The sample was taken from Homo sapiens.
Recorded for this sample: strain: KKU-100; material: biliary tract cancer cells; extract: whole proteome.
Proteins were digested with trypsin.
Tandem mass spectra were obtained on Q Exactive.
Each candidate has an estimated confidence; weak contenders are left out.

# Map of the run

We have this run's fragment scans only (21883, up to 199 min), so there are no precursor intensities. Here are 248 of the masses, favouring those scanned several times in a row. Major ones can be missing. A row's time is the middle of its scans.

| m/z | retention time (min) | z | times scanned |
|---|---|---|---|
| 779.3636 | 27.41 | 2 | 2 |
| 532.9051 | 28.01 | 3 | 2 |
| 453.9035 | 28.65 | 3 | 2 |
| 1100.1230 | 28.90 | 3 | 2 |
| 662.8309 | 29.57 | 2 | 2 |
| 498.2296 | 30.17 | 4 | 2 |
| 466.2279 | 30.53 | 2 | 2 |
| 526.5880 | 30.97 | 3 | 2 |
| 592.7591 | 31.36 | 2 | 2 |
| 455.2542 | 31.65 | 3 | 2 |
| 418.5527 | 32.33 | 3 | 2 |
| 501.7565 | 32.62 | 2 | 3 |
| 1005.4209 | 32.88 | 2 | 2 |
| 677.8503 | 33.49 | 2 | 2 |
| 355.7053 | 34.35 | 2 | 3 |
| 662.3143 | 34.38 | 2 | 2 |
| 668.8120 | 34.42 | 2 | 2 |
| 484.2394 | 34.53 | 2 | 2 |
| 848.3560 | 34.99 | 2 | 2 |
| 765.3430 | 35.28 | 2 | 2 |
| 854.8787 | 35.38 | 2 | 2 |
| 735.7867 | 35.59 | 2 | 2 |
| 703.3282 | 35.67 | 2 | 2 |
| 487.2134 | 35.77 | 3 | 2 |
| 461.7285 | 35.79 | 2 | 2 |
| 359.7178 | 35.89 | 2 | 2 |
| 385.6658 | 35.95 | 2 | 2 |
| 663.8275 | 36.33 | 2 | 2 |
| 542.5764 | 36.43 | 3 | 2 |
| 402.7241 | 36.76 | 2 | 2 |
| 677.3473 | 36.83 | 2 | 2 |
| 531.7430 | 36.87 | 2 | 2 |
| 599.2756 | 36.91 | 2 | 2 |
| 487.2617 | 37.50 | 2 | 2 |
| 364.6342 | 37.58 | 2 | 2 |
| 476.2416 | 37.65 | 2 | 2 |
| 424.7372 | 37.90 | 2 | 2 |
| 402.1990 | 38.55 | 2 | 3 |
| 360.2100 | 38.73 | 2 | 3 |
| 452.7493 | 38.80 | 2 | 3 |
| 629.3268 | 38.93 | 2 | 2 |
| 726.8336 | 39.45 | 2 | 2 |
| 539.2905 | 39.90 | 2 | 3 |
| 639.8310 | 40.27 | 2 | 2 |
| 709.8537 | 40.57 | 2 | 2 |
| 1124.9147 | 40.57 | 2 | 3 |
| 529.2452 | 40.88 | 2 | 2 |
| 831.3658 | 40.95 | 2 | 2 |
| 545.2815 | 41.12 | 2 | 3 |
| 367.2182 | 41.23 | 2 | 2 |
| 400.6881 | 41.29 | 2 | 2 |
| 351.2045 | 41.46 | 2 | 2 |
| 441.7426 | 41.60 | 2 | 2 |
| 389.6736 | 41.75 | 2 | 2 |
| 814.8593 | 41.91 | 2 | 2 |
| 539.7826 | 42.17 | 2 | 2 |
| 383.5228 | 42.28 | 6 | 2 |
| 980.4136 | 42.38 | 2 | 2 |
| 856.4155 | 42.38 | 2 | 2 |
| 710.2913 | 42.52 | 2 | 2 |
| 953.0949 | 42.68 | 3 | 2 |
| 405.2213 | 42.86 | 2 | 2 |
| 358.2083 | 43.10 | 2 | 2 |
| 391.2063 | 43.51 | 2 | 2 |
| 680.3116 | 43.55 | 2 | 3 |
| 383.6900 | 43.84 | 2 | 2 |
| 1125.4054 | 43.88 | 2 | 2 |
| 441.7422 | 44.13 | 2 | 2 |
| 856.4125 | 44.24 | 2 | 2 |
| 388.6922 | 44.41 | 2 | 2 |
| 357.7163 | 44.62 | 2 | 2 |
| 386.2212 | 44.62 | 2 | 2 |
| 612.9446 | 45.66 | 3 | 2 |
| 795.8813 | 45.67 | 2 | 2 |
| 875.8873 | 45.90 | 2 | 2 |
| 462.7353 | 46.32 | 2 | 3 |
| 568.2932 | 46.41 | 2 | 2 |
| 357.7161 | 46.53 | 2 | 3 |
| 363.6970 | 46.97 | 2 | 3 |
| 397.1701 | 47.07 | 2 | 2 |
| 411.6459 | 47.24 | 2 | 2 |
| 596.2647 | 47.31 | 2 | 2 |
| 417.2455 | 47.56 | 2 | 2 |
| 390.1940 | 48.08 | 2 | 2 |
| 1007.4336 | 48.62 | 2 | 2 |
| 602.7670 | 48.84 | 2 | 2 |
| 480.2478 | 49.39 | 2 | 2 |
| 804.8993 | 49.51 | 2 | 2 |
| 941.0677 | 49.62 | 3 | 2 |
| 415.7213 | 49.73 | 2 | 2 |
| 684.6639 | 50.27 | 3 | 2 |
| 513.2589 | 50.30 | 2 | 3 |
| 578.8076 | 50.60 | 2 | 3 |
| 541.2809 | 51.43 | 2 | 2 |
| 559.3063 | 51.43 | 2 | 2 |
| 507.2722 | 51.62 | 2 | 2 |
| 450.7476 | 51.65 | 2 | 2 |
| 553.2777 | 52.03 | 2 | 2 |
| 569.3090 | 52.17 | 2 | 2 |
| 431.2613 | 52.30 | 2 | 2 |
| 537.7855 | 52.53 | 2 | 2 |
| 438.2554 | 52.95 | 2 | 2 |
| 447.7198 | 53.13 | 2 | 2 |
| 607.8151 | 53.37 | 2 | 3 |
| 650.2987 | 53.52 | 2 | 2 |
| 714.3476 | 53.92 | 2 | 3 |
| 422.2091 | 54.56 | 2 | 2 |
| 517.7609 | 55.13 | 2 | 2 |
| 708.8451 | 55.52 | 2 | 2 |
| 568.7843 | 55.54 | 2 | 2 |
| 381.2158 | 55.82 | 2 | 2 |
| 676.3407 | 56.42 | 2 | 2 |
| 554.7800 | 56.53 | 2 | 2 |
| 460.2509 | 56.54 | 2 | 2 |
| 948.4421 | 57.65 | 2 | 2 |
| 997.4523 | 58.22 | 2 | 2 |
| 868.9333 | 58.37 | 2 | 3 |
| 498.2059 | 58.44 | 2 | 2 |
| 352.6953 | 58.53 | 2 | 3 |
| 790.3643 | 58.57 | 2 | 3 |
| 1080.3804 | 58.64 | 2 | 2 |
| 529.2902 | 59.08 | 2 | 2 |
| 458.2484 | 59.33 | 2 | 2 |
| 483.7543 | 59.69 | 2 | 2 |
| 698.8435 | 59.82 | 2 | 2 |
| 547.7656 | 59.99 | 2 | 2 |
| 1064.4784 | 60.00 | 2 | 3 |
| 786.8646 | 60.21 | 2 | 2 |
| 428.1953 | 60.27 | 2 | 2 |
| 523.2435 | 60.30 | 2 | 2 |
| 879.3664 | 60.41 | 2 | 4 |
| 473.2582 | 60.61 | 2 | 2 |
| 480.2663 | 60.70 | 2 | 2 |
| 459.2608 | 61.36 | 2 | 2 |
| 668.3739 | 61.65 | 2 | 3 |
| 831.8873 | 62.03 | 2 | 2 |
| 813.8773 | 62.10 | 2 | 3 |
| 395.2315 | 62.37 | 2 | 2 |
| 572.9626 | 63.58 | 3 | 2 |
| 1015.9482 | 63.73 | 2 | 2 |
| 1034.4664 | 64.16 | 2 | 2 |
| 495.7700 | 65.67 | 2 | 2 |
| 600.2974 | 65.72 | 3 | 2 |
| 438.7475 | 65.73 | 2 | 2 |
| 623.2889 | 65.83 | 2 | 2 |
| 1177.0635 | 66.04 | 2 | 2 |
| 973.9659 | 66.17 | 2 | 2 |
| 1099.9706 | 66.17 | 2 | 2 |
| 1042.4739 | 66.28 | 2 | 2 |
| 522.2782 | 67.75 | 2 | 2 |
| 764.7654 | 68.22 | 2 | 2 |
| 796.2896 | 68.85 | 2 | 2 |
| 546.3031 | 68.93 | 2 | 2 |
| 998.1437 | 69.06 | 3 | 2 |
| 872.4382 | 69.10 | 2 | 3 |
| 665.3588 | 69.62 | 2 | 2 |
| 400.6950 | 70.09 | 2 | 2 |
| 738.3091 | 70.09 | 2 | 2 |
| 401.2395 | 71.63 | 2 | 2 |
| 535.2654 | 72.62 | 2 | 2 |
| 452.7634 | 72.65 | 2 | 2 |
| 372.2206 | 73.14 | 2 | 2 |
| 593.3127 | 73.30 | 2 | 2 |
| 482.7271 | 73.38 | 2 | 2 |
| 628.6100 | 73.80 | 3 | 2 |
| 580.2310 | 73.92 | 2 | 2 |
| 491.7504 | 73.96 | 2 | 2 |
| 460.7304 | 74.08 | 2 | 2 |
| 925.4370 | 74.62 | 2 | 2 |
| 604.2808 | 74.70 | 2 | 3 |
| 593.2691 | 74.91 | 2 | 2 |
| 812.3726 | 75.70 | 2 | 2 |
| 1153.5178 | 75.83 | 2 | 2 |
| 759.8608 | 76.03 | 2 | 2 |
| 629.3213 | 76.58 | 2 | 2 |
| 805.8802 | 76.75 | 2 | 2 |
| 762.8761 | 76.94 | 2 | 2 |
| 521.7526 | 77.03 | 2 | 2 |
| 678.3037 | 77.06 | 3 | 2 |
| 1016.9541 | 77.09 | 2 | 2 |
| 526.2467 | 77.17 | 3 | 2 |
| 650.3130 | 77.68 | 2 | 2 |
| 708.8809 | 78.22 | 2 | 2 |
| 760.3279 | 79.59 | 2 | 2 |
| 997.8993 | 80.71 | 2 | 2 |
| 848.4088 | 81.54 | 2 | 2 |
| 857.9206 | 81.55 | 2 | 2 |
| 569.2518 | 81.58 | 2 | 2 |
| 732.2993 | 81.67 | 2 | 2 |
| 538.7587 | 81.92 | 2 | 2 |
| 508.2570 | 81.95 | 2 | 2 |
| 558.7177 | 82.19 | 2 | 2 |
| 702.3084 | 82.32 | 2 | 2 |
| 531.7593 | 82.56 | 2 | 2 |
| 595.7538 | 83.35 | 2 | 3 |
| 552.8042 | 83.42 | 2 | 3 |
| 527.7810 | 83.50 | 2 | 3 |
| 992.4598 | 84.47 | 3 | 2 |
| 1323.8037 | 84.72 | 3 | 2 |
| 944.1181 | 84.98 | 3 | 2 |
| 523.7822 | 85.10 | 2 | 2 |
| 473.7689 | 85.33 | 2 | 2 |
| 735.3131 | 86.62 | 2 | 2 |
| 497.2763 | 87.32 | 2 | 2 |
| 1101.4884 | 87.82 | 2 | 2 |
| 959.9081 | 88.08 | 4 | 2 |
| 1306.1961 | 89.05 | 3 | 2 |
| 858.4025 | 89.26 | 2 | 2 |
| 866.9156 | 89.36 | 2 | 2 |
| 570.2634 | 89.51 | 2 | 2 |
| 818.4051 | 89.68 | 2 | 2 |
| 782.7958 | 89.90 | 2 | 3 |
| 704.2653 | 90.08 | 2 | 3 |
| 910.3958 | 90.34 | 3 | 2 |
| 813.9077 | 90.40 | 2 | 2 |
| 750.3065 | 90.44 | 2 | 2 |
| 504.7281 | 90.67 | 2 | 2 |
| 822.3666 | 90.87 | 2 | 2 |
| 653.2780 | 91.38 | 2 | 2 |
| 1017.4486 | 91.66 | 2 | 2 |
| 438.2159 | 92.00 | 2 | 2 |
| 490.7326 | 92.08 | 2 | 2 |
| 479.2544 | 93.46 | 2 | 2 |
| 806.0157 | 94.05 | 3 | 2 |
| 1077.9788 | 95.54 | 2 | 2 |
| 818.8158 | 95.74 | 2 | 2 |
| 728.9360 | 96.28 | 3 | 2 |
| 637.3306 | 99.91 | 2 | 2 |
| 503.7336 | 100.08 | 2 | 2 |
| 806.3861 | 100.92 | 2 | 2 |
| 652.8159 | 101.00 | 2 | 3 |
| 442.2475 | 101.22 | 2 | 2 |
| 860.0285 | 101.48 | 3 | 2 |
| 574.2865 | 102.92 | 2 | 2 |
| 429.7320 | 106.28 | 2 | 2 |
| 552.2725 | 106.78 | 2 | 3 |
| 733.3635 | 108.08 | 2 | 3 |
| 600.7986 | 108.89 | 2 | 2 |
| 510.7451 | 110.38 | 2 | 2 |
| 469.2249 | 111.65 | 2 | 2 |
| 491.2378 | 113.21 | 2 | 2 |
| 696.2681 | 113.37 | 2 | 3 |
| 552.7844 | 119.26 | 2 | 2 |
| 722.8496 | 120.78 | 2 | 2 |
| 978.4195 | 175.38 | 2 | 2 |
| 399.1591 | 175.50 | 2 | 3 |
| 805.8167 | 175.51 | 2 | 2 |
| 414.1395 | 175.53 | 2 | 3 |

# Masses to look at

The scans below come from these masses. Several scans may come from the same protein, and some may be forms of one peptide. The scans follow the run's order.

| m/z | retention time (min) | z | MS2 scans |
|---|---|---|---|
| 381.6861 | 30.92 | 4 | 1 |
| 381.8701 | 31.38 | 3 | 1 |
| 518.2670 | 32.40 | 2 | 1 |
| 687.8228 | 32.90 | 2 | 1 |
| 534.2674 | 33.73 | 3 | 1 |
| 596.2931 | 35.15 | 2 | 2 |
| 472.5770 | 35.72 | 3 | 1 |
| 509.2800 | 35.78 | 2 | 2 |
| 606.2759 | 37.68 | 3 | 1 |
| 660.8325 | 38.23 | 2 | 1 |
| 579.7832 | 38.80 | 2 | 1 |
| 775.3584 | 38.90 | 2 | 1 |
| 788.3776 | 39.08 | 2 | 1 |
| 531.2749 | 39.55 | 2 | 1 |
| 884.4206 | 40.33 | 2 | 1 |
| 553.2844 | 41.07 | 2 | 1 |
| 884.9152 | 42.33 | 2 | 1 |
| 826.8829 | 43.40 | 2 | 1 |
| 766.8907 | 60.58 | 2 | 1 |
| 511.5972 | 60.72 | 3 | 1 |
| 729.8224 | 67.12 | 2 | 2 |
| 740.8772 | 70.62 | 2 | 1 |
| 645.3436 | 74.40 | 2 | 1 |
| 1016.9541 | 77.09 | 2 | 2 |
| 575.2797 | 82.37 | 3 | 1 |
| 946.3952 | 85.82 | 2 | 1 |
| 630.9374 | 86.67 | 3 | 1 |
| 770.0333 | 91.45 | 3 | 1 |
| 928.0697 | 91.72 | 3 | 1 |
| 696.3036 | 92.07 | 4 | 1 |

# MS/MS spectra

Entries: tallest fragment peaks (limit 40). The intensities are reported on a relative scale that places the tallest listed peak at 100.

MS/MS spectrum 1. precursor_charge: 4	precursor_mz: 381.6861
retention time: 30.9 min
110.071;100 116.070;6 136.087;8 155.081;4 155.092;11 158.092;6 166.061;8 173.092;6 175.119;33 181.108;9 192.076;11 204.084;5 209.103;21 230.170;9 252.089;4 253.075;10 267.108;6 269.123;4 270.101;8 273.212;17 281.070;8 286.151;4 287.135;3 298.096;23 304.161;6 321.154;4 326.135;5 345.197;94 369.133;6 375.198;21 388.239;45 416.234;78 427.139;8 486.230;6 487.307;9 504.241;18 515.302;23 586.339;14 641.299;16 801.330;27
ID: (tmt)-DAVAHC(cam)HEAER [very high, 99%]
Ions assigned:
mz,ion
110.071,imm. H
158.092,y1-NH3
175.119,y1
181.108,int(AH-CO)
209.103,int(AH)
230.170,intact tag
267.108,int(HE)
270.101,int(HC(cam)-CO)
286.151,y2-H2O
287.135,y2-NH3
298.096,int(HC(cam))
304.161,y2
321.154,y5(2+)
345.197,b1
369.133,int(AHC(cam))
375.198,y3
388.239,a2
416.234,b2
427.139,int(C(cam)HE)
486.230,y4-H2O
487.307,a3
504.241,y4
515.302,b3
586.339,b4
641.299,y5
801.330,y6

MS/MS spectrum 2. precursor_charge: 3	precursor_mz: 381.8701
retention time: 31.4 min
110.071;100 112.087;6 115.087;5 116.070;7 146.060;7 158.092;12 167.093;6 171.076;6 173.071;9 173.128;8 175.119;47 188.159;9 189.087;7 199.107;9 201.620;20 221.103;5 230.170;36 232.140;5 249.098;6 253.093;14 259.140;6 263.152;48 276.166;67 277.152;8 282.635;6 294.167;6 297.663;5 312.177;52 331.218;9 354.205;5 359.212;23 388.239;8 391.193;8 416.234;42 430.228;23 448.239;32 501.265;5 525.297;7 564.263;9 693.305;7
ID: (tmt)-EGHSIN(deam)TR [very high, 99%]
Ions assigned:
mz,ion
110.071,imm. H
112.087,imm. R-NH3
158.092,y1-NH3
175.119,y1
230.170,intact tag
259.140,y2-NH3
276.166,y2
277.152,b3(2+)
331.218,a1
359.212,b1
388.239,a2
391.193,y3
416.234,b2
525.297,a3

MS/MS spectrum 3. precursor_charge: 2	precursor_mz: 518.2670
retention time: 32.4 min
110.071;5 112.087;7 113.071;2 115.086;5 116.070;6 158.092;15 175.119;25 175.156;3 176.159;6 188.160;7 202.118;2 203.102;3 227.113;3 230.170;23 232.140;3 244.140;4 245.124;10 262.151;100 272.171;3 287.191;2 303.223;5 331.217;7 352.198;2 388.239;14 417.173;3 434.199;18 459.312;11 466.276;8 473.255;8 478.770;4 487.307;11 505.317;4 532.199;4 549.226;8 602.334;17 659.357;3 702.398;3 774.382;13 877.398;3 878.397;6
ID: (tmt)-TGVN(deam)GDSR [very high, 99%]
Ions assigned:
mz,ion
112.087,imm. R-NH3
158.092,y1-NH3
175.119,y1
230.170,intact tag
244.140,y2-H2O
245.124,y2-NH3
262.151,y2
303.223,a1
331.217,b1
388.239,b2
417.173,y4-NH3
434.199,y4
459.312,a3
487.307,b3
532.199,y5-NH3
549.226,y5
602.334,b4
659.357,b5
774.382,b6

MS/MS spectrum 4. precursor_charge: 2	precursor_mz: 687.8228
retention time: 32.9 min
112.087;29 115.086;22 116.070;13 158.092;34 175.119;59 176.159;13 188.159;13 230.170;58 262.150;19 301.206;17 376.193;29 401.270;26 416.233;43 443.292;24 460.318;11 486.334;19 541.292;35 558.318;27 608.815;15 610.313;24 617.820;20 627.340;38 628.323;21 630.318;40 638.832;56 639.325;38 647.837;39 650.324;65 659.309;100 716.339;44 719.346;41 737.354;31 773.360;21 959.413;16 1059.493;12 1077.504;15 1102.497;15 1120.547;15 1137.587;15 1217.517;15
ID: (tmt)-ADQGDGPEGSGR [high, 90%]
Ions assigned:
mz,ion
112.087,imm. R-NH3
158.092,y1-NH3
175.119,y1
230.170,intact tag
301.206,b1
376.193,y4
416.233,b2
659.309,y7
716.339,b5
773.360,b6
959.413,y10

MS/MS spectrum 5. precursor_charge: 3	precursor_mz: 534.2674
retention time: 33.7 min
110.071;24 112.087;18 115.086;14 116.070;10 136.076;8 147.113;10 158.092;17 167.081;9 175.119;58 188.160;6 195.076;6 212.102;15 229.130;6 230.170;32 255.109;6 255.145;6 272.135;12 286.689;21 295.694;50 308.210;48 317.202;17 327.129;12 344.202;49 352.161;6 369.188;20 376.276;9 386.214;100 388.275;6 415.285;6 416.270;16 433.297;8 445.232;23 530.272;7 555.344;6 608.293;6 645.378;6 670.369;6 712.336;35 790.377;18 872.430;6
ID: (tmt)-SVRN(deam)SDPNDPNR [very high, 99%]
Ions assigned:
mz,ion
112.087,imm. R-NH3
158.092,y1-NH3
175.119,y1
212.102,int(PN)
230.170,intact tag
272.135,y2-NH3
286.689,b3(2+)
317.202,b1
327.129,int(DPN)
344.202,b4(2+)
369.188,y3-NH3
386.214,y3
388.275,a2
416.270,b2
445.232,b6(2+)
555.344,b3-NH3
608.293,b9(2+)
670.369,b4-NH3
712.336,y6
872.430,b6-NH3

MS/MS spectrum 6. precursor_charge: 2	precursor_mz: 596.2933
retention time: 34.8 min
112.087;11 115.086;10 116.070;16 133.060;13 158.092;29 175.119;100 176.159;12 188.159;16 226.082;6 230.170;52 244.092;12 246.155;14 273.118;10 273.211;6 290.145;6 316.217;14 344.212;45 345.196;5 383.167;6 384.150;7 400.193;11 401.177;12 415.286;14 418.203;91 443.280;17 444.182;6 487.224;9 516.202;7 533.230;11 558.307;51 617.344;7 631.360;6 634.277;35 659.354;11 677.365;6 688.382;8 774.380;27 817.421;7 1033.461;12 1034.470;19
ID: (tmt)-NVDTN(deam)QDR [very high, 99%]
Ions assigned:
mz,ion
112.087,imm. R-NH3
158.092,y1-NH3
175.119,y1
230.170,intact tag
244.092,int(N(deam)Q)
273.118,y2-NH3
290.145,y2
316.217,a1
344.212,b1
400.193,y3-H2O
401.177,y3-NH3
415.286,a2
418.203,y3
443.280,b2
516.202,y4-NH3
533.230,y4
558.307,b3
631.360,a4
634.277,y5
659.354,b4
774.380,b5

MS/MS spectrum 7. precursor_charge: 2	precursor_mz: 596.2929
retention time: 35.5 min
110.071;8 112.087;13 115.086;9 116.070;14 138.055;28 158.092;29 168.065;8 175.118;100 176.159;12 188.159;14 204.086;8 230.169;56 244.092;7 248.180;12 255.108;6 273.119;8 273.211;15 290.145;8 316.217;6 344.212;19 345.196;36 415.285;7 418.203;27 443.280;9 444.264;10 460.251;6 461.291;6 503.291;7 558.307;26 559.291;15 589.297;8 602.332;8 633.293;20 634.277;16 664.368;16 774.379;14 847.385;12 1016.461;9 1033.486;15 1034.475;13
The same precursor as scan 6. A modification may sit on another residue here, which would move the fragments between the two sites. Recurring here: scan 6's b5, y1, y2 and y3.
ID: (tmt)-N(deam)VDTNQDR [moderate, 75%] or (tmt)-NVDTN(deam)QDR [very low, 20%]
The fragments leave the site open.
Ions assigned, taking the likeliest candidate:
mz,ion
112.087,imm. R-NH3
158.092,y1-NH3
175.118,y1
230.169,intact tag
244.092,int(QD)
273.119,y2-NH3
290.145,y2
345.196,b1
418.203,y3
444.264,b2
559.291,b3
633.293,y5
774.379,b5
847.385,y7

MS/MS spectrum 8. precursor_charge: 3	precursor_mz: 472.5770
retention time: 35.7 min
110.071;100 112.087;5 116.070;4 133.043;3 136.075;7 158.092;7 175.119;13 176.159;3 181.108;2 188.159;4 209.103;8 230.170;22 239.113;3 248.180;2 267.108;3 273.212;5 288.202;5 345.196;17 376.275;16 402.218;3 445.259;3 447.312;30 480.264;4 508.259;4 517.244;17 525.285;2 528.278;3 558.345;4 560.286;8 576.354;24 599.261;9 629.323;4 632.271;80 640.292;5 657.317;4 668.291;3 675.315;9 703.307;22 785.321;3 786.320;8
ID: (tmt)-DGDDAHEAK(tmt) [very high, 99%]
Ions assigned:
mz,ion
110.071,imm. H
181.108,int(AH-CO)
209.103,int(AH)
230.170,intact tag
239.113,int(HE-CO)
267.108,int(HE)
345.196,b1
376.275,y1
402.218,b2
447.312,y2
517.244,b3
558.345,y3-H2O
576.354,y3
632.271,b4
675.315,a5
703.307,b5

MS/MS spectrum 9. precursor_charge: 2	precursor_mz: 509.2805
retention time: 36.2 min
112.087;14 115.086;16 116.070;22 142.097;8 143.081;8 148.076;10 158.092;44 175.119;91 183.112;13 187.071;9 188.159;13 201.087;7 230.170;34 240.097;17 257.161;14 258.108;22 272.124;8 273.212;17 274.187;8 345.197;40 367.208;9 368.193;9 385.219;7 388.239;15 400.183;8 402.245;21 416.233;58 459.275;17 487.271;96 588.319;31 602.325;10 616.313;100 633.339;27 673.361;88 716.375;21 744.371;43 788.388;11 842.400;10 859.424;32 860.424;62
ID: (tmt)-DAAEQVR [very high, 99%]
Ions assigned:
mz,ion
112.087,imm. R-NH3
115.086,int(AA-CO)
143.081,int(AA)
158.092,y1-NH3
175.119,y1
201.087,int(AE)
230.170,intact tag
240.097,int(EQ-H2O)
257.161,y2-NH3
258.108,int(EQ)
272.124,int(AAE)
274.187,y2
345.197,b1
385.219,y3-NH3
388.239,a2
400.183,int(AAEQ)
402.245,y3
416.233,b2
459.275,a3
487.271,b3
588.319,a4
602.325,y5
616.313,b4
673.361,y6
716.375,a5
744.371,b5

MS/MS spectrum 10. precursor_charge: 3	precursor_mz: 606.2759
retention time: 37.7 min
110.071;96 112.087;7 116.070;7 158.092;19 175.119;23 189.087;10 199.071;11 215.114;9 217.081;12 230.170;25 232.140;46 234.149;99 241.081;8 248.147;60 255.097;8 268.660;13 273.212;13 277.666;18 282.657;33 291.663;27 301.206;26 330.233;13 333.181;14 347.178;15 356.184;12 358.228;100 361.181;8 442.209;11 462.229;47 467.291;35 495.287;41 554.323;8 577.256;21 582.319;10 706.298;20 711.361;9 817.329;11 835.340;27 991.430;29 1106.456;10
ID: (tmt)-AGHSEN(deam)GVEEDTEGR [very high, 99%]
Ions assigned:
mz,ion
110.071,imm. H
112.087,imm. R-NH3
158.092,y1-NH3
175.119,y1
189.087,int(SE-CO)
199.071,int(SE-H2O)
215.114,y2-NH3
217.081,int(SE)
230.170,intact tag
232.140,y2
248.147,b3(2+)
273.212,a1
282.657,b4-H2O(2+)
291.663,b4(2+)
301.206,b1
330.233,a2
347.178,b5-H2O(2+)
356.184,b5(2+)
358.228,b2
361.181,y3
442.209,b7(2+)
462.229,y4
467.291,a3
495.287,b3
554.323,a4
577.256,y5
582.319,b4
706.298,y6
711.361,b5
817.329,y7-H2O
835.340,y7
991.430,y9
1106.456,y10

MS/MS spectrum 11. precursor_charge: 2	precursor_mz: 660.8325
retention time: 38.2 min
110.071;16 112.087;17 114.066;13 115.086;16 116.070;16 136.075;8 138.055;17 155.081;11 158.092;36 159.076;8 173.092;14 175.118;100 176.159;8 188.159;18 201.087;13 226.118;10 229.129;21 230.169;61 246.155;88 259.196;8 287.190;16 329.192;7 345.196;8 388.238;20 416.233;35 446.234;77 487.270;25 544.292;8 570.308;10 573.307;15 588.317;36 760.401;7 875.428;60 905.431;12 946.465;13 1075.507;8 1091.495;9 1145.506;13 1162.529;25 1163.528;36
ID: (tmt)-GEATATDAEAR [very high, 99%]
Ions assigned:
mz,ion
112.087,imm. R-NH3
155.081,int(AT-H2O)
158.092,y1-NH3
173.092,int(AT)
175.118,y1
201.087,int(EA)
229.129,y2-NH3
230.169,intact tag
246.155,y2
259.196,a1
287.190,b1
388.238,a2
416.233,b2
446.234,y4
487.270,b3
570.308,b4-H2O
588.317,b4
760.401,b6
875.428,b7
905.431,y9
946.465,b8
1075.507,b9

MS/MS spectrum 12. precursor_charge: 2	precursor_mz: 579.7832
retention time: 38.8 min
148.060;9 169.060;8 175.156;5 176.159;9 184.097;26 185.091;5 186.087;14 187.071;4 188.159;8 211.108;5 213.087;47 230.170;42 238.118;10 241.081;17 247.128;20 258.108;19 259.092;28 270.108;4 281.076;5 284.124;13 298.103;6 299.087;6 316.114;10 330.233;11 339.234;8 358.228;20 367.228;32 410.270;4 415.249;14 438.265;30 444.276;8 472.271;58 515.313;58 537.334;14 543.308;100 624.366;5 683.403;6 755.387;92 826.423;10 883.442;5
ID: (tmt)-QGGAPDAGQE [very high, 99%]
Ions assigned:
mz,ion
148.060,y1
185.091,int(PD-CO)
186.087,int(GQ)
187.071,int(DA)
213.087,int(PD)
230.170,intact tag
258.108,y2-H2O
259.092,y2-NH3
284.124,int(APD)
316.114,y3-NH3
330.233,a1
358.228,b1
415.249,b2
444.276,a3
472.271,b3
515.313,a4
543.308,b4
755.387,b6
826.423,b7
883.442,b8

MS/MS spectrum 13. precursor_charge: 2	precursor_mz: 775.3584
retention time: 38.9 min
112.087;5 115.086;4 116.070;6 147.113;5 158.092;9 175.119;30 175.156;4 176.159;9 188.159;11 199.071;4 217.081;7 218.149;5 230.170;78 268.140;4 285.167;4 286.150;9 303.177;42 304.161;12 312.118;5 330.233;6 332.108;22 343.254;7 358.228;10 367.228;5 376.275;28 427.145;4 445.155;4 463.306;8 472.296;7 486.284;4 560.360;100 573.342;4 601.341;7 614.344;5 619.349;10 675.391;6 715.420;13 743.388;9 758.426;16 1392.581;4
ID: (tmt)-QQQEMEEDQR [very high, 99%]
Ions assigned:
mz,ion
112.087,imm. R-NH3
158.092,y1-NH3
175.119,y1
230.170,intact tag
285.167,y2-H2O
286.150,y2-NH3
303.177,y2
330.233,a1
358.228,b1
486.284,b2
614.344,b3
743.388,b4

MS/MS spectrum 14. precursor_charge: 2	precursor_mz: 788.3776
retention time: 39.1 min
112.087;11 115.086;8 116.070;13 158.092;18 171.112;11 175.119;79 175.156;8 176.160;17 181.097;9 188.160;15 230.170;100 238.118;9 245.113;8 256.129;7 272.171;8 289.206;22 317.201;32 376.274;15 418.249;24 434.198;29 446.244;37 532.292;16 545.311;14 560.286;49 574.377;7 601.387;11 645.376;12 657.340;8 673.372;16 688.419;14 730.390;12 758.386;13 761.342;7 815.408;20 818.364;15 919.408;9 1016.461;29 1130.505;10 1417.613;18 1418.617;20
ID: (tmt)-SENPTGPTEGSDR [very high, 99%]
Ions assigned:
mz,ion
112.087,imm. R-NH3
158.092,y1-NH3
175.119,y1
230.170,intact tag
238.118,int(PTG-H2O)
256.129,int(PTG)
289.206,a1
317.201,b1
418.249,a2
434.198,y4
446.244,b2
532.292,a3
560.286,b3
657.340,b4
730.390,a5
758.386,b5
761.342,y7
815.408,b6
818.364,y8
919.408,y9
1016.461,y10
1130.505,y11

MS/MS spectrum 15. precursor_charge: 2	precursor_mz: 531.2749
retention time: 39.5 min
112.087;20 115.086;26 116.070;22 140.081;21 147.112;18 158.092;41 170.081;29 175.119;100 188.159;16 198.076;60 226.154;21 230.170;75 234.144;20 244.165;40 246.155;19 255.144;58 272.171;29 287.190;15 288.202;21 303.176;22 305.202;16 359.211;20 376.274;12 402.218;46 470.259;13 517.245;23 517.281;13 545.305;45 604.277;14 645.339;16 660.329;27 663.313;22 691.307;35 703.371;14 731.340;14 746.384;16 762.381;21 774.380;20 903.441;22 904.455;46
ID: (tmt)-GN(deam)DSSVPR [very high, 99%]
Ions assigned:
mz,ion
112.087,imm. R-NH3
158.092,y1-NH3
175.119,y1
230.170,intact tag
255.144,y2-NH3
272.171,y2
287.190,b1
402.218,b2
517.245,b3
545.305,y5
604.277,b4
660.329,y6
663.313,a5
691.307,b5

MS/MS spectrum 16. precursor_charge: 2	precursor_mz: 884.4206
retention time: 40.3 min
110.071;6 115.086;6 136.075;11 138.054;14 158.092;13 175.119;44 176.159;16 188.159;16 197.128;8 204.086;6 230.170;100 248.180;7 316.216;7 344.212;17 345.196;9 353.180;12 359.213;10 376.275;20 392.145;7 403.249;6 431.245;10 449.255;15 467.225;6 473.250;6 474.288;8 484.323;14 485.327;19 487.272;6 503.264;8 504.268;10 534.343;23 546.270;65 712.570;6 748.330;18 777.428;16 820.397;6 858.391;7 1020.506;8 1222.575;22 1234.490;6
ID: (tmt)-NSN(deam)SDGGEGGEGTK(tmt) [very high, 98%]
Ions assigned:
mz,ion
230.170,intact tag
316.216,a1
344.212,b1
376.275,y1
403.249,a2
431.245,b2
534.343,y3
546.270,b3
748.330,b5
777.428,y6
1020.506,y9
1222.575,y11
1234.490,b11

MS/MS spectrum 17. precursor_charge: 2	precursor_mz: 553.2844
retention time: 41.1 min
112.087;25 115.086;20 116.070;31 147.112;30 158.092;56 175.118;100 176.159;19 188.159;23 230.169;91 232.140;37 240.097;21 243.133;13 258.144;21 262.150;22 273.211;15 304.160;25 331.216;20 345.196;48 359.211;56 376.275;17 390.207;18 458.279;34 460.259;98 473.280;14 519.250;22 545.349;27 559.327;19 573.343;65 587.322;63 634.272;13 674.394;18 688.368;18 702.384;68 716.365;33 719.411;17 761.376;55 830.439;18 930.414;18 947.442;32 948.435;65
ID: (tmt)-DLEEQSR [high, 85%]
Ions assigned:
mz,ion
112.087,imm. R-NH3
158.092,y1-NH3
175.118,y1
230.169,intact tag
262.150,y2
345.196,b1
390.207,y3
458.279,b2
519.250,y4
559.327,a3
587.322,b3
688.368,a4
716.365,b4
761.376,y6

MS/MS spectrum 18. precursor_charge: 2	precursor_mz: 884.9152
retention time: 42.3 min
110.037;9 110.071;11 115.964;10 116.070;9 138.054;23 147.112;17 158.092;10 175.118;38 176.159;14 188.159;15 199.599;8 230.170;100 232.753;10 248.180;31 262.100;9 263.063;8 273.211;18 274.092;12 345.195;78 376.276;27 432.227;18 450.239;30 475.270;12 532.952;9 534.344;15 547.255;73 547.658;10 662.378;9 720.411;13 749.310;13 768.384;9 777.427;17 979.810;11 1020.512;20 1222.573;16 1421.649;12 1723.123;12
Relative to scan 16, the neutral mass is about 0.99 Da heavier. The peaks in common include that scan's y1, y3, y6, y9 and y11. Shifted by that mass: scan 16's b1 to 345.195, b2 to 432.227, b3 to 547.255, b5 to 749.310.
ID: (tmt)-N(deam)SN(deam)SDGGEGGEGTK(tmt) [very high, 99%]
Ions assigned:
mz,ion
230.170,intact tag
345.195,b1
376.276,y1
432.227,b2
534.344,y3
547.255,b3
720.411,y5
749.310,b5
777.427,y6
1020.512,y9
1222.573,y11

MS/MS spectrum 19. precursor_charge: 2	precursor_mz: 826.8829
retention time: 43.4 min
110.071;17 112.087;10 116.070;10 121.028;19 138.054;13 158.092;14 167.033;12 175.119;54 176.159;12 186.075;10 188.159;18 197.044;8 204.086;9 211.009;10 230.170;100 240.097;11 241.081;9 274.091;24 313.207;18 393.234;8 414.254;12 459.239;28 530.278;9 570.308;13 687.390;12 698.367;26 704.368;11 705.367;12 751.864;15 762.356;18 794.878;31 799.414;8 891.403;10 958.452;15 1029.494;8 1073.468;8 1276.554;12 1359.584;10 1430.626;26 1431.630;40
ID: (tmt)-M(ox)EQQEMAQQER [high, 90%]
Ions assigned:
mz,ion
112.087,imm. R-NH3
158.092,y1-NH3
175.119,y1
230.170,intact tag
570.308,b3-CH4SO
698.367,b4-CH4SO
762.356,b4
794.878,precursor-CH4SO(2+)
891.403,b5
958.452,b6-CH4SO
1029.494,b7-CH4SO
1276.554,y10

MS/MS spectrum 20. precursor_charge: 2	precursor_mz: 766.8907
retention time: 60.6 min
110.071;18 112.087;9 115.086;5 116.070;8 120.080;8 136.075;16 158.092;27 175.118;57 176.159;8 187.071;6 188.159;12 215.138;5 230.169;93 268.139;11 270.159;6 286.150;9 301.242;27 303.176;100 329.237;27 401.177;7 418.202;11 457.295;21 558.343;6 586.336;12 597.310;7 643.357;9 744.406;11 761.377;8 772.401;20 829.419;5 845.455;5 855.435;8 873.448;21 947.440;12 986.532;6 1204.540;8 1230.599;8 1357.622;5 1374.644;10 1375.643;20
ID: (tmt)-VQEGETIEDGAR [very high, 99%]
Ions assigned:
mz,ion
112.087,imm. R-NH3
158.092,y1-NH3
175.118,y1
187.071,int(EG)
215.138,int(TI)
230.169,intact tag
286.150,y3-NH3
301.242,a1
303.176,y3
329.237,b1
401.177,y4-NH3
418.202,y4
457.295,b2
558.343,a3
586.336,b3
643.357,b4
744.406,a5
761.377,y7
772.401,b5
845.455,a6
855.435,b6-H2O
873.448,b6
947.440,y9
986.532,b7
1204.540,y11
1230.599,b9

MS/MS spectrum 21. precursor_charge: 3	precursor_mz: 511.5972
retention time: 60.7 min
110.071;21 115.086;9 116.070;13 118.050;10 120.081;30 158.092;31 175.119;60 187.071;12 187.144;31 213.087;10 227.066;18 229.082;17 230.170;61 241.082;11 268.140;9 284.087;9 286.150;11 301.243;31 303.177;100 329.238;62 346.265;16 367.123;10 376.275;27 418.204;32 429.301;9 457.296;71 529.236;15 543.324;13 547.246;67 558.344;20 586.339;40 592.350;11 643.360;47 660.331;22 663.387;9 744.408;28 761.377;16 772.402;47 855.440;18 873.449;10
Same neutral mass as scan 20, in a different charge state and at about the same time. The peaks in common include that scan's b3, b4, b5, b6, y1, y3, y4 and y7.
ID: (tmt)-VQEGETIEDGAR [very high, 99%]
Ions assigned:
mz,ion
158.092,y1-NH3
175.119,y1
187.071,int(EG)
230.170,intact tag
286.150,y3-NH3
301.243,a1
303.177,y3
329.238,b1
418.204,y4
429.301,a2
457.296,b2
529.236,y5-H2O
547.246,y5
558.344,a3
586.339,b3
643.360,b4
660.331,y6
744.408,a5
761.377,y7
772.402,b5
855.440,b6-H2O
873.449,b6

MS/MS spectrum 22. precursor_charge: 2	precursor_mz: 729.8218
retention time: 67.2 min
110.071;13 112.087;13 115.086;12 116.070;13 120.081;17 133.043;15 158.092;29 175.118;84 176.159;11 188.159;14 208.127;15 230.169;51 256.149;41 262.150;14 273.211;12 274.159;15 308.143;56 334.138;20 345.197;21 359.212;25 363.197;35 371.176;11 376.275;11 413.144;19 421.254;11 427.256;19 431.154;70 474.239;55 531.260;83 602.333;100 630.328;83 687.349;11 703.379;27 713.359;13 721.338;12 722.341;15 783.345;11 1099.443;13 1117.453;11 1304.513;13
ID: (tmt)-DNFDEMDTSR [very high, 99%]
Ions assigned:
mz,ion
112.087,imm. R-NH3
120.081,imm. F
158.092,y1-NH3
175.118,y1
230.169,intact tag
262.150,y2
345.197,b1
363.197,y3
721.338,b4

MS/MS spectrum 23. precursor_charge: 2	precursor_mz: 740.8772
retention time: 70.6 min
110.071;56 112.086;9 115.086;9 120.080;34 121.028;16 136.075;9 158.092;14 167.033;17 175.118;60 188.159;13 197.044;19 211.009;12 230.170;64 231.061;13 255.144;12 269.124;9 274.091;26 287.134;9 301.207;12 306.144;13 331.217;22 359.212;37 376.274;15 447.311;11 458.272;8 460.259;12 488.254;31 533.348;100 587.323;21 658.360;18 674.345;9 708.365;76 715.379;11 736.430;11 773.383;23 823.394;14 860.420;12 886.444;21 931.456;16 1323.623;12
ID: (tmt)-EQ(deam)VAN(deam)SAFVER [very high, 99%]
Ions assigned:
mz,ion
112.086,imm. R-NH3
120.080,imm. F
158.092,y1-NH3
175.118,y1
230.170,intact tag
287.134,y2-NH3
306.144,int(SAF)
331.217,a1
359.212,b1
460.259,a2
488.254,b2
587.323,b3
658.360,b4
708.365,y6
773.383,b5
823.394,y7
860.420,b6
931.456,b7

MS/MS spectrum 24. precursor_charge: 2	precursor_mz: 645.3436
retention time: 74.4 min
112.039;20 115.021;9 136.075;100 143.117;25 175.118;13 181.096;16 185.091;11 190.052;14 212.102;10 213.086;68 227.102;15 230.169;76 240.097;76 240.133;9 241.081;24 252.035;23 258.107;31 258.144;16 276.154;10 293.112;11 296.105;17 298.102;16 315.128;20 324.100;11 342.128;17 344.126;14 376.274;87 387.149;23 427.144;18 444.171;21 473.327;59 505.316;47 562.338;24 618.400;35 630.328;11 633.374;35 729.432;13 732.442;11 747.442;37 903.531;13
ID: (ac)-SQEGVELEK(tmt) [very high, 99%]
Ions assigned:
mz,ion
230.169,intact tag
240.097,b2-H2O
241.081,b2-NH3
258.107,b2
315.128,int(QEG)
376.274,y1
387.149,b3
427.144,b4-NH3
444.171,b4
505.316,y2
618.400,y3
729.432,y4-H2O
747.442,y4
903.531,y6

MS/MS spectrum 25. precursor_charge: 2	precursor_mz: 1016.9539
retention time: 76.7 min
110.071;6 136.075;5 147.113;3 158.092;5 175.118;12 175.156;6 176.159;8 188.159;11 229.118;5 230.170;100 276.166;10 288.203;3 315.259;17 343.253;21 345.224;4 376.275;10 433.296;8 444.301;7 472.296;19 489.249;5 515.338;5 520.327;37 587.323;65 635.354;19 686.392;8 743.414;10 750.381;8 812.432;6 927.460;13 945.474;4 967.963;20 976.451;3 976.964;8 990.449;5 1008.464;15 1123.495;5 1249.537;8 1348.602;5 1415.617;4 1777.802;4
ID: (tmt)-IEDVGS(ph)DEEDDSGK(tmt) [very high, 99%]
Ions assigned:
mz,ion
230.170,intact tag
315.259,a1
343.253,b1
376.275,y1
433.296,y2
444.301,a2
472.296,b2
520.327,y3
587.323,b3
635.354,y4
686.392,b4
743.414,b5
750.381,y5
812.432,b6-H3PO4
927.460,b7-H3PO4
967.963,precursor-H3PO4(2+)
990.449,y7-H2O
1008.464,y7
1123.495,y8
1249.537,y10-H3PO4
1348.602,y11-H3PO4

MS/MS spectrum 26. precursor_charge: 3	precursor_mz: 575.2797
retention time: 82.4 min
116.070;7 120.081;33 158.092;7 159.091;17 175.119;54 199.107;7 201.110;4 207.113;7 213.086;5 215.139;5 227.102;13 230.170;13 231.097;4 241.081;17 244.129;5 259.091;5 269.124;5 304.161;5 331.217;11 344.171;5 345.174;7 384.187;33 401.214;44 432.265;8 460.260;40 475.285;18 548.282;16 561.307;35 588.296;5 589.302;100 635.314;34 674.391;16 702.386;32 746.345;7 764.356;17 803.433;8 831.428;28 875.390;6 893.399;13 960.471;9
ID: (tmt)-TEELEEESFPER [very high, 99%]
Ions assigned:
mz,ion
120.081,imm. F
158.092,y1-NH3
175.119,y1
199.107,int(PE-CO)
201.110,y3(2+)
227.102,int(PE)
230.170,intact tag
231.097,int(EE-CO)
241.081,int(EE-H2O)
259.091,int(EE)
304.161,y2
331.217,b1
384.187,y3-NH3
401.214,y3
432.265,a2
460.260,b2
548.282,y4
561.307,a3
589.302,b3
635.314,y5
674.391,a4
702.386,b4
746.345,y6-H2O
764.356,y6
803.433,a5
831.428,b5
875.390,y7-H2O
893.399,y7
960.471,b6

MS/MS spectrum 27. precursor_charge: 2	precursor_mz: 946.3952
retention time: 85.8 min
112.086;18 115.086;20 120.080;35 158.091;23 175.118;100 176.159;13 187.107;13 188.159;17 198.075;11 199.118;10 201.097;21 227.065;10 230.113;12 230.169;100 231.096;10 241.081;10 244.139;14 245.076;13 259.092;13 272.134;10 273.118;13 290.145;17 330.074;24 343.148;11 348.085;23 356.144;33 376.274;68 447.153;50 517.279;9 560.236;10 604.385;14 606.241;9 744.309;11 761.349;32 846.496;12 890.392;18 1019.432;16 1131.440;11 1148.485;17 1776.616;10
ID: (tmt)-TGEEDEEEFFC(cam)N(deam)R [very high, 99%]
Ions assigned:
mz,ion
112.086,imm. R-NH3
120.080,imm. F
158.091,y1-NH3
175.118,y1
230.169,intact tag
272.134,y2-H2O
273.118,y2-NH3
290.145,y2
517.279,b3
744.309,y5
761.349,b5
890.392,b6
1019.432,b7
1131.440,y8
1148.485,b8

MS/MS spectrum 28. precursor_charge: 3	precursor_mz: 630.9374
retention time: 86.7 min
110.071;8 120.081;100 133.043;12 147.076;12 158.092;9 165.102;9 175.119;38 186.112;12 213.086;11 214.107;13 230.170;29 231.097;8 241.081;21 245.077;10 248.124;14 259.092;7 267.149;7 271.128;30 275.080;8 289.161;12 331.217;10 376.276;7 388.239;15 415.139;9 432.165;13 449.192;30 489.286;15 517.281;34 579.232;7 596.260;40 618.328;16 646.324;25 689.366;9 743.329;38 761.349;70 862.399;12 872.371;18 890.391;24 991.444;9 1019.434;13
Against scan 27, the neutral mass is about 0.99 Da lighter. Shared peaks include scan 27's b3, b5, b6, b7 and y1. Moved by the same mass: scan 27's y2 to 289.161, y5 to 743.329.
ID: (tmt)-TGEEDEEEFFC(cam)NR [very high, 99%]
Ions assigned:
mz,ion
120.081,imm. F
133.043,imm. C(cam)
158.092,y1-NH3
175.119,y1
230.170,intact tag
231.097,int(EE-CO)
241.081,int(EE-H2O)
245.077,int(ED)
259.092,int(EE)
275.080,int(C(cam)N)
289.161,y2
331.217,b1
388.239,b2
432.165,y3-NH3
449.192,y3
489.286,a3
517.281,b3
579.232,y4-NH3
596.260,y4
618.328,a4
646.324,b4
743.329,y5
761.349,b5
862.399,a6
872.371,y6
890.391,b6
991.444,a7
1019.434,b7

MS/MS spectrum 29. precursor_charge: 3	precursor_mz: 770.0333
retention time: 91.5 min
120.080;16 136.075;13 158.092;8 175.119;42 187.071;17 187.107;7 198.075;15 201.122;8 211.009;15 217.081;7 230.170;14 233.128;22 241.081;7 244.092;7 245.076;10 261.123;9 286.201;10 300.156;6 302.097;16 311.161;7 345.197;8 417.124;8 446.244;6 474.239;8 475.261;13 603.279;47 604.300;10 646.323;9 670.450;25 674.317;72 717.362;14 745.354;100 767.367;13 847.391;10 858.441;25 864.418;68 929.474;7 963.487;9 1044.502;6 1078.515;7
ID: (tmt)-DEEAALADGEDVPYENSVR [very high, 99%]
Ions assigned:
mz,ion
136.075,imm. Y
158.092,y1-NH3
175.119,y1
187.071,int(AD)
187.107,int(SV)
217.081,int(ED-CO)
230.170,intact tag
233.128,int(PY-CO)
244.092,int(EN)
245.076,int(ED)
261.123,int(PY)
300.156,int(LAD)
302.097,int(DGE)
345.197,b1
417.124,int(DGED)
446.244,a2
474.239,b2
475.261,y4
603.279,b3
604.300,y5
646.323,a4
674.317,b4
717.362,a5
745.354,b5
767.367,y6
847.391,y7-NH3
858.441,b6
864.418,y7
929.474,b7
963.487,y8
1044.502,b8
1078.515,y9

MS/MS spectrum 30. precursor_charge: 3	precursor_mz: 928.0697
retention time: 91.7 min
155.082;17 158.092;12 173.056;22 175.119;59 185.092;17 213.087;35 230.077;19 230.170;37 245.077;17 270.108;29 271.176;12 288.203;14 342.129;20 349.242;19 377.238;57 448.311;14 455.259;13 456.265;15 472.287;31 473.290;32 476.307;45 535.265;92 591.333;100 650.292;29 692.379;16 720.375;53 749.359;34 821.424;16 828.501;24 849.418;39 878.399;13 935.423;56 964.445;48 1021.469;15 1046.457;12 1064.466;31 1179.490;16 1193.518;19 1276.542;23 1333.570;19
ID: (tmt)-FVDEEDGGDGQAGPDEGEVDSC(cam)LR [very high, 99%]
Ions assigned:
mz,ion
155.082,int(GP)
158.092,y1-NH3
173.056,int(DG)
175.119,y1
185.092,int(PD-CO)
213.087,int(PD)
230.077,int(DGG)
230.170,intact tag
245.077,int(DE)
270.108,int(GPD)
271.176,y2-NH3
288.203,y2
342.129,int(PDE)
349.242,a1
377.238,b1
448.311,a2
476.307,b2
535.265,y4
591.333,b3
650.292,y5
692.379,a4
720.375,b4
749.359,y6
821.424,a5
849.418,b5
878.399,y7
935.423,y8
964.445,b6
1021.469,b7
1046.457,y9-H2O
1064.466,y9
1179.490,y10
1193.518,b9
1276.542,y11
1333.570,y12

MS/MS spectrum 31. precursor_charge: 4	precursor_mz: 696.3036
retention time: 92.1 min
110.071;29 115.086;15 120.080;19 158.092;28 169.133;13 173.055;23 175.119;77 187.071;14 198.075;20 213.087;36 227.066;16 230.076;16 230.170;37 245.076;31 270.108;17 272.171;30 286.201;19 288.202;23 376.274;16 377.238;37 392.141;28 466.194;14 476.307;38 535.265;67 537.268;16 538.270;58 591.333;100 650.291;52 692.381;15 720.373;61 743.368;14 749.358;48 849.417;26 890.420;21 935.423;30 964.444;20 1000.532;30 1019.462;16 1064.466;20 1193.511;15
Same neutral mass as scan 30, in a different charge state and at about the same time. Recurring here: scan 30's b9, y1, y2, y4, y5, y6, y8 and y9.
ID: (tmt)-FVDEEDGGDGQAGPDEGEVDSC(cam)LR [very high, 99%]
Ions assigned:
mz,ion
120.080,imm. F
158.092,y1-NH3
173.055,int(DG)
175.119,y1
187.071,int(EG)
213.087,int(PD)
227.066,int(DE-H2O)
230.076,int(DGG)
230.170,intact tag
245.076,int(DE)
270.108,int(GPD)
288.202,y2
377.238,b1
476.307,b2
535.265,y4
591.333,b3
650.291,y5
692.381,a4
720.373,b4
749.358,y6
849.417,b5
935.423,y8
964.444,b6
1064.466,y9
1193.511,b9

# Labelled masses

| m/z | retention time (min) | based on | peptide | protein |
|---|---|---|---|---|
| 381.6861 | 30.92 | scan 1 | (tmt)-DAVAHC(cam)HEAER | RANBP2 (or a close relative) |
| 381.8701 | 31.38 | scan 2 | (tmt)-EGHSIN(deam)TR | ATXN2 |
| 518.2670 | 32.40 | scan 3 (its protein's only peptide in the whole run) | (tmt)-TGVN(deam)GDSR | NQO2 (rests on one peptide) |
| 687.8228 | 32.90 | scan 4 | (tmt)-ADQGDGPEGSGR | UIMC1 |
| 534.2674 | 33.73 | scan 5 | (tmt)-SVRN(deam)SDPNDPNR | SRPK1 |
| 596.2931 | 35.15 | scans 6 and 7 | (tmt)-NVDTN(deam)QDR | NUCB1 |
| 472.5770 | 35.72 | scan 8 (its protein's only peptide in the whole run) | (tmt)-DGDDAHEAK(tmt) | ITGA6 (rests on one peptide) |
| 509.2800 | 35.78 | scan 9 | (tmt)-DAAEQVR | ATXN2 |
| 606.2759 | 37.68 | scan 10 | (tmt)-AGHSEN(deam)GVEEDTEGR | OGFR |
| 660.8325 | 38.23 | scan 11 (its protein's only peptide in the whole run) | (tmt)-GEATATDAEAR | PCNT (rests on one peptide) |
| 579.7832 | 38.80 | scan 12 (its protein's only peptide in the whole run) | (tmt)-QGGAPDAGQE | CCT3 (rests on one peptide) |
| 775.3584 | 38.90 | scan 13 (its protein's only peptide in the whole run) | (tmt)-QQQEMEEDQR | PTK2 (rests on one peptide) |
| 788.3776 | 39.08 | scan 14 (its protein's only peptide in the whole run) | (tmt)-SENPTGPTEGSDR | LPAR1 (rests on one peptide) |
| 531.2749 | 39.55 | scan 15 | (tmt)-GN(deam)DSSVPR | SCFD1 |
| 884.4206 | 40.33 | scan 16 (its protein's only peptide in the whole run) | (tmt)-NSN(deam)SDGGEGGEGTK(tmt) | ARFGAP1 (rests on one peptide) |
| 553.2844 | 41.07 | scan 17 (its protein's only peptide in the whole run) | (tmt)-DLEEQSR | APPL1 (rests on one peptide) |
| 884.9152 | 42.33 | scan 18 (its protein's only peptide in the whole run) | (tmt)-N(deam)SN(deam)SDGGEGGEGTK(tmt) | ARFGAP1 (rests on one peptide) |
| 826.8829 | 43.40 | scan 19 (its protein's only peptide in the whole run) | (tmt)-M(ox)EQQEMAQQER | RRP36 (rests on one peptide) |
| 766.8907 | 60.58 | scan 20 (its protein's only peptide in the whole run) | (tmt)-VQEGETIEDGAR | NUDT1 (rests on one peptide) |
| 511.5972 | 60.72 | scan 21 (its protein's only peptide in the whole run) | (tmt)-VQEGETIEDGAR | NUDT1 (rests on one peptide) |
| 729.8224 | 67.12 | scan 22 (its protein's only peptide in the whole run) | (tmt)-DNFDEMDTSR | TUBG1 (rests on one peptide) |
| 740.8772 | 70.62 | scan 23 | (tmt)-EQ(deam)VAN(deam)SAFVER | HSP90AB1 (or a close relative) |
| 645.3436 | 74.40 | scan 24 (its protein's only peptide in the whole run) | (ac)-SQEGVELEK(tmt) | SHFL (rests on one peptide) |
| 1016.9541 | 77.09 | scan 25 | (tmt)-IEDVGS(ph)DEEDDSGK(tmt) | HSP90AB1 (or a close relative) |
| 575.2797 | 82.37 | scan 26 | (tmt)-TEELEEESFPER | THRAP3 |
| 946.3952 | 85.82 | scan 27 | (tmt)-TGEEDEEEFFC(cam)N(deam)R | RANBP2 |
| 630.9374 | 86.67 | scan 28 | (tmt)-TGEEDEEEFFC(cam)NR | RANBP2 |
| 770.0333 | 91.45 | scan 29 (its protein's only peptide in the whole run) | (tmt)-DEEAALADGEDVPYENSVR | SMG1 (rests on one peptide) |
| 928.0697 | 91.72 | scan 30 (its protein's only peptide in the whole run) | (tmt)-FVDEEDGGDGQAGPDEGEVDSC(cam)LR | ARPC5 (rests on one peptide) |
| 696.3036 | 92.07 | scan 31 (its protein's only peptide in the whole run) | (tmt)-FVDEEDGGDGQAGPDEGEVDSC(cam)LR | ARPC5 (rests on one peptide) |

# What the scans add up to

- Scans 1, 27 and 28: 2 peptides of E3 SUMO-protein ligase RanBP2 (RANBP2, P49792). These scans cover residues 183-193 and 1186-1198 of its 3224 residues. 1 of the peptides could also come from a close relative.
- Scans 2 and 9: 2 peptides of Ataxin-2 (ATXN2, Q99700). These scans cover residues 482-489 and 904-910 of its 1313 residues.
- Scans 23 and 25: 2 peptides of Heat shock protein HSP 90-beta (HSP90AB1, P08238). These scans cover residues 250-263 and 492-502 of its 724 residues. Each could also come from a close relative.